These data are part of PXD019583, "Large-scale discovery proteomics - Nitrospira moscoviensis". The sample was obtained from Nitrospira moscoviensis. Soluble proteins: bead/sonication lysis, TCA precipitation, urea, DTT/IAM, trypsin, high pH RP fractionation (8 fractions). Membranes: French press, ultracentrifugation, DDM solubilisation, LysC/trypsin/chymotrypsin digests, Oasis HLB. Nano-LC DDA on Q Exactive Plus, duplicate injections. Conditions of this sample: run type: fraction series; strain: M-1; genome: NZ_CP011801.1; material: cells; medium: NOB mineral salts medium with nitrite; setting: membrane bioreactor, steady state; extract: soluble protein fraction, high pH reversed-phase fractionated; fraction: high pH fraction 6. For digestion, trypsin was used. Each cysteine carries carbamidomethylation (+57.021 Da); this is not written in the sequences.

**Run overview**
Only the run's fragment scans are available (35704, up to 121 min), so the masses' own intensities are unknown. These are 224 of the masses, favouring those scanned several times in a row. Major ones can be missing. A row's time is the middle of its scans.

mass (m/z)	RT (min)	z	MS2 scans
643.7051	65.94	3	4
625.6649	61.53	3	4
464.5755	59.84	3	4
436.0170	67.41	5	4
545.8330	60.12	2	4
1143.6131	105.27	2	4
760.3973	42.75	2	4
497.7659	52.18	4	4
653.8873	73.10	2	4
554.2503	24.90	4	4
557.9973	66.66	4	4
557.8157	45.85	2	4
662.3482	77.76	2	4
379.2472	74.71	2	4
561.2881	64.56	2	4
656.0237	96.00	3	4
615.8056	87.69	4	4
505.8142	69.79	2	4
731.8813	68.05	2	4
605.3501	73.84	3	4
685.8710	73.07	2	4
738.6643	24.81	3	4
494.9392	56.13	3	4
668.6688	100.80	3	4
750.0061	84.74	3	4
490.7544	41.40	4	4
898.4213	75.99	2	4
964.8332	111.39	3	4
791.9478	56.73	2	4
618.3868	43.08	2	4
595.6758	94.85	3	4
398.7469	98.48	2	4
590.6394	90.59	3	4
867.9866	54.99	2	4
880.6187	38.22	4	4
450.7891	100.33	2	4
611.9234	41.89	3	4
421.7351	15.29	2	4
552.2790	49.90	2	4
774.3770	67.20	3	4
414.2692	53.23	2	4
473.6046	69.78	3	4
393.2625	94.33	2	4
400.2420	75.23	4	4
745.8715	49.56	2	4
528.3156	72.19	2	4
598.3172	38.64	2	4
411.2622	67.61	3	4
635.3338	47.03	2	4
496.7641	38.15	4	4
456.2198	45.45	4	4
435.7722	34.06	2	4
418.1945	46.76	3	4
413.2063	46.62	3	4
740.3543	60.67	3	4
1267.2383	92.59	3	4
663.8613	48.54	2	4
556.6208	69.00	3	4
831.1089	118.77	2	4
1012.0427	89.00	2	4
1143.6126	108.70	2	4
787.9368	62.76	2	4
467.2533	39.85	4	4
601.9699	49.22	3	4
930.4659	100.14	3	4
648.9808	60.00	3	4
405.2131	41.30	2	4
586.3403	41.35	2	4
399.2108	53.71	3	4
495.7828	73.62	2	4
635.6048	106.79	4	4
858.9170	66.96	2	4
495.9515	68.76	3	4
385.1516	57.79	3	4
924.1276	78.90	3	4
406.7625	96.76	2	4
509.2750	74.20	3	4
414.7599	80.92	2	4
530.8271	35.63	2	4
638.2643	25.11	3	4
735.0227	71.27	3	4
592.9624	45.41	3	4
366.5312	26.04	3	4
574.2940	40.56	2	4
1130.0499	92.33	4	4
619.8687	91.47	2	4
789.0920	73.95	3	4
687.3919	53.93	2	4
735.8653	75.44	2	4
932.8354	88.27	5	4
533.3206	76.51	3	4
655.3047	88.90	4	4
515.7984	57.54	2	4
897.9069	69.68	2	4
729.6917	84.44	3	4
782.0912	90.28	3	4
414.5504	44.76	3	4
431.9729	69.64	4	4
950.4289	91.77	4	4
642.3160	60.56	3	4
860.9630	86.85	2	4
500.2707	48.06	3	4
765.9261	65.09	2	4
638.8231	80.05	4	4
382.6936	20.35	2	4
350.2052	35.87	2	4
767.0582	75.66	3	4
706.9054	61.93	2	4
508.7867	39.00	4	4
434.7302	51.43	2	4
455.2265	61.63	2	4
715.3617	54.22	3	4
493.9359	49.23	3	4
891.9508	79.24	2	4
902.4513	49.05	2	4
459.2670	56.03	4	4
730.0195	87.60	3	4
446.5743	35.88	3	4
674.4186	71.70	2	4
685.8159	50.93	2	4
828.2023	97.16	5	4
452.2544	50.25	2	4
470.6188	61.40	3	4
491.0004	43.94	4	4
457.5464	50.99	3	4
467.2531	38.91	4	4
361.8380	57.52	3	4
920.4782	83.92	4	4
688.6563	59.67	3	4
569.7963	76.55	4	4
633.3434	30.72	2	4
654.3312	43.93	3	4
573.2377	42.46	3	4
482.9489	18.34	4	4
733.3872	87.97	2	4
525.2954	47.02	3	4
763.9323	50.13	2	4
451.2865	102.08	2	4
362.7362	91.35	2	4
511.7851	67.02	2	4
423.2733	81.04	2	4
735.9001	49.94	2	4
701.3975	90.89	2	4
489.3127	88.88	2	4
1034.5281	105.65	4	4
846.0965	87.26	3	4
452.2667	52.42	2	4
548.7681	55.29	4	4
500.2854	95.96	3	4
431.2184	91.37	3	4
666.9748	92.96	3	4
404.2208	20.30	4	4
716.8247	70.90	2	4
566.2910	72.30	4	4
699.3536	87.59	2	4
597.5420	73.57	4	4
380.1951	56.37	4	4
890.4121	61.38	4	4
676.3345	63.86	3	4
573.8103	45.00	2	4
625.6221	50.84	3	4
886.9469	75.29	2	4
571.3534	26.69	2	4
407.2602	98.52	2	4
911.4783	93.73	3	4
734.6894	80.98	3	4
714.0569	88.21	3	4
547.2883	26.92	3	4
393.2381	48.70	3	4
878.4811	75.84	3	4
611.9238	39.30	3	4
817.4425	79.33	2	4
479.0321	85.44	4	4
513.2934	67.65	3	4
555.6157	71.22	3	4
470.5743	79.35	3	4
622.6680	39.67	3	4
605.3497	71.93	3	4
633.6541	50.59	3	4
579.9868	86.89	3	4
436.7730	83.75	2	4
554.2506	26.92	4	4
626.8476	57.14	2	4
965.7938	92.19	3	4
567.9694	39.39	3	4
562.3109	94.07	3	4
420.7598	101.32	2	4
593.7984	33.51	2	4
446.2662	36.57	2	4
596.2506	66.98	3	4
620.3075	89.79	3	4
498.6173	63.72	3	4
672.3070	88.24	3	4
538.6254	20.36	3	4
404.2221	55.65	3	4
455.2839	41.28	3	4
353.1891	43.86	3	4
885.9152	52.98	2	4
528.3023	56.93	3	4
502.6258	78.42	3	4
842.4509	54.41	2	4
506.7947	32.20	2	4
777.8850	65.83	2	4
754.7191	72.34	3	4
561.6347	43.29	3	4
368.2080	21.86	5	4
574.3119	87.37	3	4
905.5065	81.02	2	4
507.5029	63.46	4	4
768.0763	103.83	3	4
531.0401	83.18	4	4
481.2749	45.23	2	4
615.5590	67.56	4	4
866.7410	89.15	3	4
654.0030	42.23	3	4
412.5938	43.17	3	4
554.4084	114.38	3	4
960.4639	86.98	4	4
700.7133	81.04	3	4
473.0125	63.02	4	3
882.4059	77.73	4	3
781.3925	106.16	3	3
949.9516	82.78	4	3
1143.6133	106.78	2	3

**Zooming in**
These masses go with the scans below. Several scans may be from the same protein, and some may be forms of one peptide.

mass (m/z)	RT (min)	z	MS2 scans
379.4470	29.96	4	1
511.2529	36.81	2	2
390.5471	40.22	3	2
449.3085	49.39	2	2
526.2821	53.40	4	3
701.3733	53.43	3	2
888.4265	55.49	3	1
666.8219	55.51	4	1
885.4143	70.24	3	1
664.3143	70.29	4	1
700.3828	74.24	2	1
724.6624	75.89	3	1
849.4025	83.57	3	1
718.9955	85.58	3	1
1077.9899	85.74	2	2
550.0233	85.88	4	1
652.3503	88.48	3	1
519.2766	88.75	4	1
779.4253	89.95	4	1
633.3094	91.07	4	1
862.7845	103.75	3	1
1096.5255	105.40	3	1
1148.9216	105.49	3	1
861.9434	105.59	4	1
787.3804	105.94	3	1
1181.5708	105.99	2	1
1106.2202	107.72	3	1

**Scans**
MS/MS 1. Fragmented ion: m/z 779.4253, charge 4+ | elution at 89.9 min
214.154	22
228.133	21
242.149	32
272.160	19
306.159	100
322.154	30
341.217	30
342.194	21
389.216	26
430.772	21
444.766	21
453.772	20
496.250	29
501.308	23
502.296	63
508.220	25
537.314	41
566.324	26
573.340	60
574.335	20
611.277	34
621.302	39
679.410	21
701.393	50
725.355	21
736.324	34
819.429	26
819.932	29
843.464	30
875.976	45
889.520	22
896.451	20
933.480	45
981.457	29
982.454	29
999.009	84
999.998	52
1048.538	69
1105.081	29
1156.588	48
Sequence: QLVKPGSPVLVMDLLRPDSPEAAQAIVDR, probability 99%
Source protein: Methyltransferase domain-containing protein (NITMOv2_1081, A0A0K2GAA0)
Peak labels:
389.22	y3
502.30	y4
573.34	y5
701.39	y6
843.46	y8
1156.59	y11
819.43	y15(2+)
875.98	y16(2+)
933.48	y17(2+)
999.01	y18(2+)
1048.54	y19(2+)
1105.08	y20(2+)
242.15	b2
341.22	b3
453.77	b9(2+)
342.19	y6-H2O(2+)
889.52	b9-NH3
444.77	b9-H2O(2+)
501.31	b10-H2O(2+)
214.15	a2
819.93	y15(2+) iso1

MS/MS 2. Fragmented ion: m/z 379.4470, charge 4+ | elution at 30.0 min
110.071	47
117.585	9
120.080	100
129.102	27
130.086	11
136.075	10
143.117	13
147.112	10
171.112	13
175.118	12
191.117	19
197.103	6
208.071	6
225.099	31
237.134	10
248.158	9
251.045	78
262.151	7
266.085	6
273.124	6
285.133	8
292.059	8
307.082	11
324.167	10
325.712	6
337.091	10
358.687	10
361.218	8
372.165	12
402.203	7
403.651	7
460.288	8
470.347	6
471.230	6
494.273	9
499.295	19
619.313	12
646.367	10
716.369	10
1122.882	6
Sequence: AFSHVAVSPSHFTK, probability 90%
Source protein: PIN domain-containing protein (NITMOv2_4859, A0A0K2GKS3)
Peak labels:
147.11	y1
248.16	y2
619.31	y5
716.37	y6
358.69	y6(2+)
402.20	y7(2+)
129.10	y1-H2O
130.09	y1-NH3
191.12	a2
324.17	int(SHV)
372.17	int(FSH)
471.23	int(FSHV)
110.07	immonium H
120.08	immonium F

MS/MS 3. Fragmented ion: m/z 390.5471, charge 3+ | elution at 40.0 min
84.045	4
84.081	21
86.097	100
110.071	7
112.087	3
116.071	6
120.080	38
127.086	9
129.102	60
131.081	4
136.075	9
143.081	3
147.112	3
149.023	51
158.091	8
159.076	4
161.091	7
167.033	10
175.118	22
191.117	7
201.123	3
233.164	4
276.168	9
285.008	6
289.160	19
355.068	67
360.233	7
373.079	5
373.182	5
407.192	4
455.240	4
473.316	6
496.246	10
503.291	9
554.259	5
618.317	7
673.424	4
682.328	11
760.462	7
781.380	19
Sequence: IFKYDITGGR, probability 99%
Source protein: Proteasome subunit beta (prcB, A0A0K2GG69)
Peak labels:
175.12	y1
289.16	y3
503.29	y5
618.32	y6
781.38	y7
455.24	y8(2+)
158.09	y1-NH3
373.18	y4-NH3
233.16	a2
131.08	int(TG-CO)
159.08	int(TG)
276.17	int(FK)
554.26	int(FKYD)
84.08	immonium K-NH3
86.10	immonium L/I
112.09	immonium R-NH3
120.08	immonium F
136.08	immonium Y
Probably co-isolated: TSAFSSLIGKR, 3+, precursor 389.55. Ions: y3 360.23, b4 407.19, y4 473.32, y7 760.46

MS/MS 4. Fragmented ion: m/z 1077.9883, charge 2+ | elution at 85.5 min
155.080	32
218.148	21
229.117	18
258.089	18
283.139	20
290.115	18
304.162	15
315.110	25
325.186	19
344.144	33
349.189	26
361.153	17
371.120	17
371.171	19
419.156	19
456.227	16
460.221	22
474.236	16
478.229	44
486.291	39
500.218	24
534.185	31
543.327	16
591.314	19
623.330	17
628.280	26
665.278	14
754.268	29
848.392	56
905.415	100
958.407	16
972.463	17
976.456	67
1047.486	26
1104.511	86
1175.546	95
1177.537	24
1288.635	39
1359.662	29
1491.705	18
Sequence: IDDYSAMAIAGAAGPCIEMAK, probability 99%
Source protein: Proteasome subunit beta (prcB, A0A0K2GG69)
Peak labels:
218.15	y2
349.19	y3
478.23	y4
591.31	y5
848.39	y7
905.42	y8
976.46	y9
1047.49	y10
1104.51	y11
1175.55	y12
1288.64	y13
1359.66	y14
229.12	b2
344.14	b3
665.28	b6
460.22	y4-H2O
155.08	int(GP)
258.09	int(PC)
290.12	int(SAM)
315.11	int(GPC)
361.15	int(SAMA)
371.17	int(PCI)

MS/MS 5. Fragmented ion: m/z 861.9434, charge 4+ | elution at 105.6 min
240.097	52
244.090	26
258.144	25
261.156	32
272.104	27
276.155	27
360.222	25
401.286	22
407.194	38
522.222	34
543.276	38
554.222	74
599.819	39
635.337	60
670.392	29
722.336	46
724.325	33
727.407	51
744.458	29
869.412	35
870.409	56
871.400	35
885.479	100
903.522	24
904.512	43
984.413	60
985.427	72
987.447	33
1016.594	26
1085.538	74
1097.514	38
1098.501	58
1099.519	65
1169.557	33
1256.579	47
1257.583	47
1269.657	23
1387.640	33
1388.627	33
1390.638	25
Sequence: KGLSENDVLELALLSLYNAADDDVGTGGPDLIR isolated at M+1, probability 85%; alternatively anything else, probability 15%
Source protein: Proteasome subunit beta (prcB, A0A0K2GG69)
Peak labels:
401.29	y3
670.39	y6
727.41	y7
885.48	y9
258.14	b5(2+)
1085.54	b10
543.28	b10(2+)
599.82	b11(2+)
1269.66	b12
635.34	b12(2+)

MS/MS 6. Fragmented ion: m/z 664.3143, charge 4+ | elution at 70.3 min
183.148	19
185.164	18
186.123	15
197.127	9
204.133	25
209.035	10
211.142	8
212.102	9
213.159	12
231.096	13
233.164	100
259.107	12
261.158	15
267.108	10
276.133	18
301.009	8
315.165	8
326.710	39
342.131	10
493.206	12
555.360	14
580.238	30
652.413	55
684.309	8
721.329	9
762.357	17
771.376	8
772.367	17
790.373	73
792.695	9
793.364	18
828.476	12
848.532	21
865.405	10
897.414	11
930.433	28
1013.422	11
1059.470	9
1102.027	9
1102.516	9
Sequence: LFQTELEHYEKLEGM[Oxidation]PLSCEGK, probability 90%
Source protein: Proteasome subunit beta (prcB, A0A0K2GG69)
Peak labels:
204.13	y2
493.21	y4
580.24	y5
790.37	y7
897.41	y15(2+)
261.16	b2
186.12	y2-H2O
315.17	y3-H2O
772.37	y7-H2O
930.43	y9-CH4SO
1059.47	y10-CH4SO
233.16	a2

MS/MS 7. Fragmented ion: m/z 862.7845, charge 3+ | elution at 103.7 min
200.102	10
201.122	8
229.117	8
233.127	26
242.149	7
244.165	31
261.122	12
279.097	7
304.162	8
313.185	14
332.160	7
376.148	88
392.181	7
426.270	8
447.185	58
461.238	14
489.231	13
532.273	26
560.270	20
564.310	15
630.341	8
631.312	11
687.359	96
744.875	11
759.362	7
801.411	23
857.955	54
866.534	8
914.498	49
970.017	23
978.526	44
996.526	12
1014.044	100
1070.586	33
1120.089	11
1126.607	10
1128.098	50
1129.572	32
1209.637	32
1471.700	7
Sequence: APYDIAQIIIDNLPAREELFER, probability 99%
Source protein: Arginine--tRNA ligase (argS, A0A0K2GGE3)
Peak labels:
304.16	y2
564.31	y4
630.34	y10(2+)
687.36	y11(2+)
744.88	y12(2+)
801.41	y13(2+)
857.96	y14(2+)
914.50	y15(2+)
978.53	y16(2+)
1014.04	y17(2+)
1070.59	y18(2+)
1128.10	y19(2+)
1209.64	y20(2+)
332.16	b3
447.19	b4
560.27	b5
631.31	b6
759.36	b7
1471.70	y12-NH3
970.02	y16-NH3(2+)
532.27	a5
200.10	int(AQ)
201.12	int(DI-CO)
229.12	int(DI)
233.13	int(PY-CO)
242.15	int(QI)
261.12	int(PY)
279.10	int(YD)
313.19	int(IAQ)
376.15	int(PYD)
392.18	int(YDI)
426.27	int(IAQI)
489.23	int(PYDI)

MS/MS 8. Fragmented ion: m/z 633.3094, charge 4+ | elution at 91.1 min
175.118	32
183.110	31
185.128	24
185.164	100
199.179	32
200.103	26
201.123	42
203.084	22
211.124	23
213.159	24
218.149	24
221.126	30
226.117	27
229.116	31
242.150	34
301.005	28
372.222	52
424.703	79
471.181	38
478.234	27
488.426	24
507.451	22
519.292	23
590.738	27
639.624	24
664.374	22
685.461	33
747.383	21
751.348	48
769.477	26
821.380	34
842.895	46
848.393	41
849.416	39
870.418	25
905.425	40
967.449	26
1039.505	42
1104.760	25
Sequence: VFKIDDYSAMAIAGAAGPCIEMAK isolated at M+1, probability 90%
Source protein: Proteasome subunit beta (prcB, A0A0K2GG69)
Peak labels:
218.15	y2
478.23	y4
751.35	y6
848.39	y7
424.70	y7(2+)
905.43	y8
1039.51	b9
201.12	y2-NH3
200.10	int(AGA)
226.12	int(AGP)
242.15	int(IAG)

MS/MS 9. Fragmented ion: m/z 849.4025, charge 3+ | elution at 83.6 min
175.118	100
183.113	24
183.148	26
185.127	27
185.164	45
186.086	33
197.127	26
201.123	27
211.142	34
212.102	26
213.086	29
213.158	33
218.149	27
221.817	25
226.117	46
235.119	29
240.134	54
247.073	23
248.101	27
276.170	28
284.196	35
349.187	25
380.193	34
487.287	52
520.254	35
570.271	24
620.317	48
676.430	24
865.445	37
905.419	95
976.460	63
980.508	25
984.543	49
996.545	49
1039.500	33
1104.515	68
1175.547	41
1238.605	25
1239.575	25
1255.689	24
Sequence: VFKIDDYSAM[Oxidation]AIAGAAGPCIEMAK isolated at M+1, probability 90%
Source protein: Proteasome subunit beta (prcB, A0A0K2GG69)
Peak labels:
218.15	y2
349.19	y3
905.42	y8
976.46	y9
1104.52	y11
1175.55	y12
1039.50	b9
520.25	b9(2+)
201.12	y2-NH3
1239.58	b11-H2O
226.12	int(AGP)

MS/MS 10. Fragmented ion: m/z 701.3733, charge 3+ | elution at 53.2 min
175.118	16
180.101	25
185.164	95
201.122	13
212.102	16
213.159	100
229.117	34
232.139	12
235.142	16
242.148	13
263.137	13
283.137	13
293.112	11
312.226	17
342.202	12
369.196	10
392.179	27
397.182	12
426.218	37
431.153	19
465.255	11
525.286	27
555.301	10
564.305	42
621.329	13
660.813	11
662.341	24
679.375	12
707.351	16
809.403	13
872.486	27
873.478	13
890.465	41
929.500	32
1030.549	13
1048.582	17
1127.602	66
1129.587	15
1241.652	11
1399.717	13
Sequence: VLVEYVSANPTGPLHVGHGR, probability 99%
Source protein: Arginine--tRNA ligase (argS, A0A0K2GGE3)
Peak labels:
175.12	y1
232.14	y2
369.20	y3
426.22	y4
525.29	y5
662.34	y6
872.49	y8
929.50	y9
465.26	y9(2+)
1030.55	y10
1127.60	y11
564.31	y11(2+)
1241.65	y12
621.33	y12(2+)
1399.72	y14
213.16	b2
312.23	b3
555.30	y11-H2O(2+)
185.16	a2
201.12	int(VE-CO)
212.10	int(NP)
229.12	int(VE)
235.14	int(YV-CO)
263.14	int(YV)
283.14	int(ANP)
293.11	int(EY)
342.20	int(LVE)
392.18	int(VEY)

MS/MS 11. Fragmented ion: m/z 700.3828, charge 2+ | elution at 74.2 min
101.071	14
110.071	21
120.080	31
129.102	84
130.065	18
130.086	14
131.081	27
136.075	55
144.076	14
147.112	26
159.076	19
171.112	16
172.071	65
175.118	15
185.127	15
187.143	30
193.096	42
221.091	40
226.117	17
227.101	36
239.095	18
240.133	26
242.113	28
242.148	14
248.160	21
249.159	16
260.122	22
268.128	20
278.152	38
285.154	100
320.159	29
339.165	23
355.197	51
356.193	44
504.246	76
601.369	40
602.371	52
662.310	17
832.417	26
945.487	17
Sequence: NGLAVLGISAPEKM, probability 99%
Source protein: Arginine--tRNA ligase (argS, A0A0K2GGE3)
Peak labels:
278.15	y2
504.25	y4
662.31	y6
832.42	y8
172.07	b2
285.15	b3
356.19	b4
268.13	b3-NH3
339.17	b4-NH3
144.08	a2
242.15	int(GLA)
355.20	int(PEK)

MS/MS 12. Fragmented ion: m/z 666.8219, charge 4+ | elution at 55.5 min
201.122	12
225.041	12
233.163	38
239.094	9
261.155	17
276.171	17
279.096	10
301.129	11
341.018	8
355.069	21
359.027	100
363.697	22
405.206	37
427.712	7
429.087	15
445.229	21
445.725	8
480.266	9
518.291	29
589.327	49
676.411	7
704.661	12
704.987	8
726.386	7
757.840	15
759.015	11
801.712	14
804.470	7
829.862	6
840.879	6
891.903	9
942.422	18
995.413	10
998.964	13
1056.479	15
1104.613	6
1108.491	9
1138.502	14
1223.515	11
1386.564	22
Sequence: IFKYDITGGRYEESDYHAIGSGGK isolated at M+1, probability 99%
Source protein: Proteasome subunit beta (prcB, A0A0K2GG69)
Peak labels:
405.21	y5
518.29	y6
589.33	y7
726.39	y8
363.70	y8(2+)
445.23	y9(2+)
891.90	y17(2+)
942.42	y18(2+)
998.96	y19(2+)
1056.48	y20(2+)
704.66	y20(3+)
759.02	y21(3+)
261.16	b2
801.71	b21(3+)
233.16	a2
276.17	int(FK)
279.10	int(YD)
301.13	int(YH)

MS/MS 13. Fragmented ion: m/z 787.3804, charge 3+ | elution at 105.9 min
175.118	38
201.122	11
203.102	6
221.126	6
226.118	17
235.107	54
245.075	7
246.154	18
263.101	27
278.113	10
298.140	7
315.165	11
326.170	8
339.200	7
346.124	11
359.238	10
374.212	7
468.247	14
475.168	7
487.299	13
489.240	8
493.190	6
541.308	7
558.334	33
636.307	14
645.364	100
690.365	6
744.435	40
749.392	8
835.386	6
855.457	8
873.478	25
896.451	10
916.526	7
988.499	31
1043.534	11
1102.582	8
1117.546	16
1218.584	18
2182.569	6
Sequence: DFYNSLLAAFTEDEVSAQLAR, probability 99%
Source protein: Methyltransferase domain-containing protein (NITMOv2_1081, A0A0K2GAA0)
Peak labels:
175.12	y1
246.15	y2
359.24	y3
487.30	y4
558.33	y5
645.36	y6
744.44	y7
873.48	y8
988.50	y9
1117.55	y10
1218.58	y11
263.10	b2
541.31	y5-NH3
855.46	y8-H2O
835.39	b7-H2O
235.11	a2
201.12	int(SL)
245.08	int(ED)
278.11	int(YN)
315.17	int(NSL)
346.12	int(TED)
475.17	int(TEDE)
493.19	int(FTED)

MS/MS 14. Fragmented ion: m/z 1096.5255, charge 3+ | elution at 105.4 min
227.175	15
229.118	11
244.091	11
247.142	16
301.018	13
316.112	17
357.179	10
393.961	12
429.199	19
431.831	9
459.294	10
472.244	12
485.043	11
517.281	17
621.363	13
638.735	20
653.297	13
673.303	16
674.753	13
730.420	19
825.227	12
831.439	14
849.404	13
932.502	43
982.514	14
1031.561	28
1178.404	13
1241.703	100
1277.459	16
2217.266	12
Sequence: SGCSAYDCEFVALAEDLGVPLVTTDQQVLK isolated at M+2, probability 60%; alternatively anything else, probability 40%
Source protein: PIN domain-containing protein (NITMOv2_4859, A0A0K2GKS3), if the peptide is right
Peak labels:
730.42	y6
932.50	y8
1031.56	y9
1241.70	y11
621.36	y11(2+)
316.11	int(AED)
429.20	int(LAED)

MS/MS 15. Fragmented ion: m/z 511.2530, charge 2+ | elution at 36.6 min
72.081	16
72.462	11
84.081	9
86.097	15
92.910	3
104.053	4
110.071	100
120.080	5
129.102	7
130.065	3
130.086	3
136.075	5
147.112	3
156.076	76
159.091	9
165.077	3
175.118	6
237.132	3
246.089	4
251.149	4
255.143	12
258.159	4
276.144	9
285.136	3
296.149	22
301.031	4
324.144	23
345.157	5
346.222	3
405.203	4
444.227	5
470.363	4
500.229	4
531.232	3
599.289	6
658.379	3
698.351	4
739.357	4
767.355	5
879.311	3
Sequence: HWVVGGMVH, probability 99%
Source protein: Methyltransferase domain-containing protein (NITMOv2_1081, A0A0K2GAA0)
Peak labels:
156.08	y1
255.14	y2
500.23	y5
599.29	y6
698.35	y7
324.14	b2
767.36	b7
237.13	y2-H2O
405.20	b3-H2O
296.15	a2
246.09	int(GGM)
345.16	int(VGGM)
72.08	immonium V
104.05	immonium M
110.07	immonium H
159.09	immonium W

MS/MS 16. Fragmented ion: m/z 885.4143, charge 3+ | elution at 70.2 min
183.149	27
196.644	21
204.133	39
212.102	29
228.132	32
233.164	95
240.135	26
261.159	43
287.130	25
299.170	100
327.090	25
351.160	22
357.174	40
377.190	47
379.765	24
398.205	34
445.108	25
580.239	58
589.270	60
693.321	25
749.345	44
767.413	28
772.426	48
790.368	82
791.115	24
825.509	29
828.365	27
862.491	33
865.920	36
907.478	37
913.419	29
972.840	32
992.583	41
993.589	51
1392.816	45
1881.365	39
The same neutral mass as scan 6, in a different charge state and at about the same time. Recurring here: that scan's b2, y2, y5 and y7.
Sequence: LFQTELEHYEKLEGM[Oxidation]PLSCEGK, probability 60%; alternatively anything else, probability 40%
Source protein: Proteasome subunit beta (prcB, A0A0K2GG69), if the peptide is right
Peak labels:
204.13	y2
580.24	y5
693.32	y6
790.37	y7
261.16	b2
233.16	a2

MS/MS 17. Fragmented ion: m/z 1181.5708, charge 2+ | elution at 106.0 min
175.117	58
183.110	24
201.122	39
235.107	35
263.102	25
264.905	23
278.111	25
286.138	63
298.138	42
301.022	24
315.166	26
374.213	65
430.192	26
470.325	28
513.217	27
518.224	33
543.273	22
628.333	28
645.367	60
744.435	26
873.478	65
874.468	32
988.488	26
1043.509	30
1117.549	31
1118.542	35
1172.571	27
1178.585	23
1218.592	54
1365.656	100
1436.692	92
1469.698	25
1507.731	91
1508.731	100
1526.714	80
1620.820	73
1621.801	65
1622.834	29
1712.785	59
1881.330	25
Sequence: DFYNSLLAAFTEDEVSAQLAR isolated at M+2, probability 95%
Source protein: Methyltransferase domain-containing protein (NITMOv2_1081, A0A0K2GAA0)
Peak labels:
175.12	y1
645.37	y6
744.44	y7
873.48	y8
1117.55	y10
1218.59	y11
1365.66	y12
1436.69	y13
1507.73	y14
1620.82	y15
263.10	b2
628.33	y6-NH3
235.11	a2
201.12	int(SL)
278.11	int(YN)
315.17	int(NSL)
1508.73	y14 iso1

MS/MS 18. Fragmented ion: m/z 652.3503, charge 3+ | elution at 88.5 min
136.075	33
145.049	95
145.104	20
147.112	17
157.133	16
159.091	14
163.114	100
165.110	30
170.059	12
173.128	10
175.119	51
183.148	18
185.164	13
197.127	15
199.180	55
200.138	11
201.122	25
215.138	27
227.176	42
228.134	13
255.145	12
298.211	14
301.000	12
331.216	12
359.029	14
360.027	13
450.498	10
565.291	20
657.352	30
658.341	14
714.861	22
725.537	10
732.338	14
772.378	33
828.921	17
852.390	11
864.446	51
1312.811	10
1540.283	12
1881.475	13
Sequence: LLALDDALPIMQEAERR isolated at M+1, probability 99%
Source protein: PIN domain-containing protein (NITMOv2_4859, A0A0K2GKS3)
Peak labels:
175.12	y1
331.22	y2
565.29	y9(2+)
657.35	y11(2+)
714.86	y12(2+)
772.38	y13(2+)
828.92	y14(2+)
864.45	y15(2+)
227.18	b2
298.21	b3
199.18	a2

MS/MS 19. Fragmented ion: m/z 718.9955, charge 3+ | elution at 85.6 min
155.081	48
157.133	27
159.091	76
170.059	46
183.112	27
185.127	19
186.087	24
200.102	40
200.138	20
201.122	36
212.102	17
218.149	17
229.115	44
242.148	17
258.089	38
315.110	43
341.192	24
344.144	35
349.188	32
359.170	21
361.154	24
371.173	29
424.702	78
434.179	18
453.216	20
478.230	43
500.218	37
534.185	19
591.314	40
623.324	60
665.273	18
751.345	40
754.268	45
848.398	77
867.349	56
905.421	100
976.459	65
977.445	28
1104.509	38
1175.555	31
The same neutral mass as scan 4, in a different charge state and at about the same time. The peaks in common include that scan's y3, y4, y5, y7, y8, y9, y11 and y12.
Sequence: IDDYSAMAIAGAAGPCIEMAK, probability 99%
Source protein: Proteasome subunit beta (prcB, A0A0K2GG69)
Peak labels:
218.15	y2
349.19	y3
478.23	y4
591.31	y5
751.35	y6
848.40	y7
424.70	y7(2+)
905.42	y8
453.22	y8(2+)
976.46	y9
1104.51	y11
1175.56	y12
229.12	b2
344.14	b3
665.27	b6
867.35	b8
200.14	y2-H2O
201.12	a2
155.08	int(GP)
157.13	int(AI-CO)
185.13	int(AI)
200.10	int(AGA)
242.15	int(IAG)
258.09	int(PC)
315.11	int(GPC)
361.15	int(SAMA)
371.17	int(PCI)
500.22	int(PCIE)

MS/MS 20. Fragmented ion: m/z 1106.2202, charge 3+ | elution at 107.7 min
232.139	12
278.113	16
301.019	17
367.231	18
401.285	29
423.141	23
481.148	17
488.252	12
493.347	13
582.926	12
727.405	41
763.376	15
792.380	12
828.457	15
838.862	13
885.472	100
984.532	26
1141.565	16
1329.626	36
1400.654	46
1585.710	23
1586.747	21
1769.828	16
Sequence: GLSENDVLELALLSLYNAADDDVGTGGPDLIR isolated at M+1, probability 90%
Source protein: Proteasome subunit beta (prcB, A0A0K2GG69)
Peak labels:
401.29	y3
727.41	y7
828.46	y8
885.47	y9
984.53	y10
1329.63	y13
1400.65	y14
1141.57	b11
278.11	int(YN)

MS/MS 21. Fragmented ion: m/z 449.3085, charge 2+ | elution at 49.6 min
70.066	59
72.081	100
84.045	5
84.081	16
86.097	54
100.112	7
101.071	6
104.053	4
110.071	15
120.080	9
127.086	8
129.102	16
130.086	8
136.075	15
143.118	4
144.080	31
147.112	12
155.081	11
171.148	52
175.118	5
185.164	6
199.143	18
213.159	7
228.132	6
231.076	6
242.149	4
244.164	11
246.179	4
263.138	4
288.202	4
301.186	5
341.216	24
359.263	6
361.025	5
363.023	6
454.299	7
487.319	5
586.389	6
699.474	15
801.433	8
Sequence: VVLVQLVK, probability 99%
Source protein: Arginine--tRNA ligase (argS, A0A0K2GGE3)
Peak labels:
147.11	y1
246.18	y2
359.26	y3
487.32	y4
244.16	y4(2+)
586.39	y5
699.47	y6
199.14	b2
129.10	y1-H2O
130.09	y1-NH3
171.15	a2
185.16	int(VL-CO)
213.16	int(VL)
228.13	int(VQ)
242.15	int(QL)
341.22	int(LVQ)
454.30	int(LVQL)
72.08	immonium V
84.05	immonium Q-NH3
84.08	immonium K-NH3
86.10	immonium L/I
101.07	immonium Q

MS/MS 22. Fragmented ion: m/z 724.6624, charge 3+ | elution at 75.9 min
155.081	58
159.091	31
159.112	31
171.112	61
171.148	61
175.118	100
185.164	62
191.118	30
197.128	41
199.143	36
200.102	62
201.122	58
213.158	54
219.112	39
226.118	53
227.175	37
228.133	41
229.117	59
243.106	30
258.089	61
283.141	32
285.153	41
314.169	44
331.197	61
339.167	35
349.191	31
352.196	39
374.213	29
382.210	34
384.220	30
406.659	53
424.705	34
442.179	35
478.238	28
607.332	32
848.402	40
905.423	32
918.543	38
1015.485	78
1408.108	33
Sequence: IDDYSAM[Oxidation]AIAGAAGPCIEMAK isolated at M+1, probability 90%
Source protein: Proteasome subunit beta (prcB, A0A0K2GG69)
Peak labels:
349.19	y3
478.24	y4
848.40	y7
424.71	y7(2+)
905.42	y8
229.12	b2
201.12	a2

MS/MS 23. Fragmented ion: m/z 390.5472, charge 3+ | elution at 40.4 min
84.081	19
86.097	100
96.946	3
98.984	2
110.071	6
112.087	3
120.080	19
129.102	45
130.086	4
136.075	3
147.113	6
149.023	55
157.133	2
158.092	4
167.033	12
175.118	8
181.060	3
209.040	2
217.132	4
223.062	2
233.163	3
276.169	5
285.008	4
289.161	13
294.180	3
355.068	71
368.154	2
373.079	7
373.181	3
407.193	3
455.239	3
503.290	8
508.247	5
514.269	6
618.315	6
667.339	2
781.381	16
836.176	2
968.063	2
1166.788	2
The same precursor as scan 3 and at about the same time. The peaks in common include scan 3's y1, y3, y5, y6, y7 and y8(2+).
Sequence: IFKYDITGGR, probability 99%
Source protein: Proteasome subunit beta (prcB, A0A0K2GG69)
Peak labels:
175.12	y1
289.16	y3
503.29	y5
618.32	y6
781.38	y7
455.24	y8(2+)
667.34	b5
158.09	y1-NH3
373.18	y4-NH3
233.16	a2
276.17	int(FK)
407.19	int(KYD)
84.08	immonium K-NH3
86.10	immonium L/I
112.09	immonium R-NH3
120.08	immonium F
136.08	immonium Y

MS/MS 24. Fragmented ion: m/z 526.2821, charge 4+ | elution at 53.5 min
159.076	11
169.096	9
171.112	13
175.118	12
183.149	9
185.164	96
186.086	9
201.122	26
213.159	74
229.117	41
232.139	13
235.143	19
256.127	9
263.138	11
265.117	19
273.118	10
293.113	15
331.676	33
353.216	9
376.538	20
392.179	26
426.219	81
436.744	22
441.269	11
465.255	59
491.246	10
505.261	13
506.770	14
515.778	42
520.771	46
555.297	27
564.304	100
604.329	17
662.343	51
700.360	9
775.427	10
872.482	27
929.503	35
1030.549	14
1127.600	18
Same neutral mass as scan 10, at another charge and at about the same time. Shared peaks include that scan's y4, y6, y8, y9, y9(2+), y10, y11 and y11(2+).
Sequence: VLVEYVSANPTGPLHVGHGR, probability 99%
Source protein: Arginine--tRNA ligase (argS, A0A0K2GGE3)
Peak labels:
175.12	y1
232.14	y2
426.22	y4
662.34	y6
331.68	y6(2+)
775.43	y7
872.48	y8
436.74	y8(2+)
929.50	y9
465.26	y9(2+)
1030.55	y10
515.78	y10(2+)
1127.60	y11
564.30	y11(2+)
376.54	y11(3+)
700.36	y14(2+)
213.16	b2
441.27	b4
604.33	b5
506.77	y10-H2O(2+)
555.30	y11-H2O(2+)
185.16	a2
159.08	int(SA)
186.09	int(AN)
201.12	int(VE-CO)
229.12	int(VE)
235.14	int(YV-CO)
256.13	int(PTG)
263.14	int(YV)
265.12	int(EY-CO)
273.12	int(SAN)
293.11	int(EY)
392.18	int(VEY)
491.25	int(VEYV)
505.26	int(LVEY)

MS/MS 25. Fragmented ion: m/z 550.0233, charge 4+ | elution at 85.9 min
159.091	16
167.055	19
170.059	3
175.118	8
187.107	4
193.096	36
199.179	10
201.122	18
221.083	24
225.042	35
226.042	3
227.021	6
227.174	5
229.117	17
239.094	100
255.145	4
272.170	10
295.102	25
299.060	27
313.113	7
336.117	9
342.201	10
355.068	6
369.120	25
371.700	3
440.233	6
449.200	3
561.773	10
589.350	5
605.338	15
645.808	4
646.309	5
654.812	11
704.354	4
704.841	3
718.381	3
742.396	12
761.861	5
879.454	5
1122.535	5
Sequence: GYDLLIDVWGADHHGYIPR, probability 99%
Source protein: Arginine--tRNA ligase (argS, A0A0K2GGE3)
Peak labels:
175.12	y1
272.17	y2
605.34	y5
742.40	y6
371.70	y6(2+)
879.45	y7
440.23	y7(2+)
1122.54	y10
561.77	y10(2+)
654.81	y11(2+)
761.86	y13(2+)
336.12	b3
449.20	b4
255.15	y2-NH3
645.81	y11-H2O(2+)
193.10	a2
342.20	int(DLL)
159.09	immonium W
646.31	y11-H2O(2+) iso1

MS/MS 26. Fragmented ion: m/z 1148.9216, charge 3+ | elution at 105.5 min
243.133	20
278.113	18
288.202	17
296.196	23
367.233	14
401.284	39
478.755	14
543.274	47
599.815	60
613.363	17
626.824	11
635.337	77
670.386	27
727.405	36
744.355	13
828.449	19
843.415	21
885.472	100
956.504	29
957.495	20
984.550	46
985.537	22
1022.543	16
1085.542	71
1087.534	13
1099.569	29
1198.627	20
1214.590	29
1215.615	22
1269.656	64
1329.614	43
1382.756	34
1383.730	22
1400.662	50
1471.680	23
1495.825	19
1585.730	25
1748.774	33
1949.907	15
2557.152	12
Sequence: KGLSENDVLELALLSLYNAADDDVGTGGPDLIR isolated at M+1, probability 99%
Source protein: Proteasome subunit beta (prcB, A0A0K2GG69)
Peak labels:
288.20	y2
401.28	y3
613.36	y5
670.39	y6
727.41	y7
828.45	y8
885.47	y9
984.55	y10
1099.57	y11
1214.59	y12
1329.61	y13
1400.66	y14
1471.68	y15
1585.73	y16
1748.77	y17
744.36	b7
843.42	b8
956.50	b9
478.76	b9(2+)
1085.54	b10
543.27	b10(2+)
1198.63	b11
599.82	b11(2+)
1269.66	b12
635.34	b12(2+)
1382.76	b13
1495.83	b14
1022.54	b19(2+)
626.82	b12-NH3(2+)
243.13	int(LE)
278.11	int(YN)

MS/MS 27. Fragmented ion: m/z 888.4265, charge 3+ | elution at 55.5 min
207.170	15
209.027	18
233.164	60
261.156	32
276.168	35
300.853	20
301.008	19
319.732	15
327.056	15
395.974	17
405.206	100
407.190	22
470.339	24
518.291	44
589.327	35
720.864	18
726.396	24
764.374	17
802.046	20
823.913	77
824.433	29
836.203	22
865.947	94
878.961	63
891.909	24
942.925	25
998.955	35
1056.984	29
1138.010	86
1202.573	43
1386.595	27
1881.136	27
Sequence: IFKYDITGGRYEESDYHAIGSGGK, probability 90%
Source protein: Proteasome subunit beta (prcB, A0A0K2GG69)
Peak labels:
405.21	y5
518.29	y6
589.33	y7
726.40	y8
891.91	y17(2+)
998.96	y19(2+)
1138.01	y21(2+)
261.16	b2
233.16	a2
407.19	int(KYD)

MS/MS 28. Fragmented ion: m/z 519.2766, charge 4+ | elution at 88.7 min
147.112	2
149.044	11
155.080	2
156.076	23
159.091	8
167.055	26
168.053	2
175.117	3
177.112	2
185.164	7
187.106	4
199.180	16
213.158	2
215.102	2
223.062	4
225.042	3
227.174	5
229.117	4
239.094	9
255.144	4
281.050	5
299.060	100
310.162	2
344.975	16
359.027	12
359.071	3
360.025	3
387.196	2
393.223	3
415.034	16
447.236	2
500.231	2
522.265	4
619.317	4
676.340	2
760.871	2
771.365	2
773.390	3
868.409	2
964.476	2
Against scan 15, the neutral mass is about 1052.59 Da heavier. Shared peaks include scan 15's y1, y2 and y5.
Sequence: LLIDVIDDRHWVVGGMVH, probability 90%
Source protein: Methyltransferase domain-containing protein (NITMOv2_1081, A0A0K2GAA0)
Peak labels:
156.08	y1
255.14	y2
500.23	y5
760.87	y13(2+)
227.17	b2
199.18	a2
159.09	immonium W

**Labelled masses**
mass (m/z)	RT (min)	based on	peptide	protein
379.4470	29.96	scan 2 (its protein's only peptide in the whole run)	AFSHVAVSPSHFTK	PIN domain-containing protein (A0A0K2GKS3) (rests on one peptide)
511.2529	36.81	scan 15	HWVVGGMVH	Methyltransferase domain-containing protein (A0A0K2GAA0)
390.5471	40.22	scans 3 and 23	IFKYDITGGR	prcB
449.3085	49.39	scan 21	VVLVQLVK	argS
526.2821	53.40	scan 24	VLVEYVSANPTGPLHVGHGR	argS
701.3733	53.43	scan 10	VLVEYVSANPTGPLHVGHGR	argS
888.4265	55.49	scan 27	IFKYDITGGRYEESDYHAIGSGGK	prcB
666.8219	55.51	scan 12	IFKYDITGGRYEESDYHAIGSGGK isolated at M+1	prcB
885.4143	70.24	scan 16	LFQTELEHYEKLEGM[Oxidation]PLSCEGK (uncertain)	prcB, if the peptide is right
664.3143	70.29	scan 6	LFQTELEHYEKLEGM[Oxidation]PLSCEGK	prcB
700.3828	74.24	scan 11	NGLAVLGISAPEKM	argS
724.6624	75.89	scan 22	IDDYSAM[Oxidation]AIAGAAGPCIEMAK isolated at M+1	prcB
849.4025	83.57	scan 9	VFKIDDYSAM[Oxidation]AIAGAAGPCIEMAK isolated at M+1	prcB
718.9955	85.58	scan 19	IDDYSAMAIAGAAGPCIEMAK	prcB
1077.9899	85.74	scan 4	IDDYSAMAIAGAAGPCIEMAK	prcB
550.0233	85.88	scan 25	GYDLLIDVWGADHHGYIPR	argS
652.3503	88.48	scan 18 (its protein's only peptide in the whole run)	LLALDDALPIMQEAERR isolated at M+1	PIN domain-containing protein (A0A0K2GKS3) (rests on one peptide)
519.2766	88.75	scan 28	LLIDVIDDRHWVVGGMVH	Methyltransferase domain-containing protein (A0A0K2GAA0)
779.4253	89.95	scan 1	QLVKPGSPVLVMDLLRPDSPEAAQAIVDR	Methyltransferase domain-containing protein (A0A0K2GAA0)
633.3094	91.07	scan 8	VFKIDDYSAMAIAGAAGPCIEMAK isolated at M+1	prcB
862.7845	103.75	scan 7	APYDIAQIIIDNLPAREELFER	argS
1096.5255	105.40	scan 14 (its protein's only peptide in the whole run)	SGCSAYDCEFVALAEDLGVPLVTTDQQVLK isolated at M+2 (uncertain)	PIN domain-containing protein (A0A0K2GKS3), if the peptide is right (rests on one peptide)
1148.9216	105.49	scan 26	KGLSENDVLELALLSLYNAADDDVGTGGPDLIR isolated at M+1	prcB
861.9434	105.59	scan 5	KGLSENDVLELALLSLYNAADDDVGTGGPDLIR isolated at M+1	prcB
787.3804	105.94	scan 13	DFYNSLLAAFTEDEVSAQLAR	Methyltransferase domain-containing protein (A0A0K2GAA0)
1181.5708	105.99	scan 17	DFYNSLLAAFTEDEVSAQLAR isolated at M+2	Methyltransferase domain-containing protein (A0A0K2GAA0)
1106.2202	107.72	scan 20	GLSENDVLELALLSLYNAADDDVGTGGPDLIR isolated at M+1	prcB

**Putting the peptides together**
- Scans 1, 13, 15, 17 and 28: 4 peptides of Methyltransferase domain-containing protein (NITMOv2_1081, A0A0K2GAA0). These scans cover residues 136-164, 176-196 and 202-219 of its 219 residues.
- Scans 2 and 18: 2 peptides of PIN domain-containing protein (NITMOv2_4859, A0A0K2GKS3). These scans cover residues 54-70 and 120-133 of its 133 residues. Scan 14 may belong here too.
- Scans 3, 4, 5, 6, 8, 9, 12, 19, 20, 22, 23, 26 and 27: 7 peptides of Proteasome subunit beta (prcB, A0A0K2GG69). These scans cover residues 88-133, 170-193 and 205-237 of its 275 residues. Scan 16 may belong here too.
- Scans 7, 10, 11, 21, 24 and 25: 5 peptides of Arginine--tRNA ligase (argS, A0A0K2GGE3). These scans cover residues 66-87, 130-149, 336-354, 371-378 and 563-576 of its 576 residues.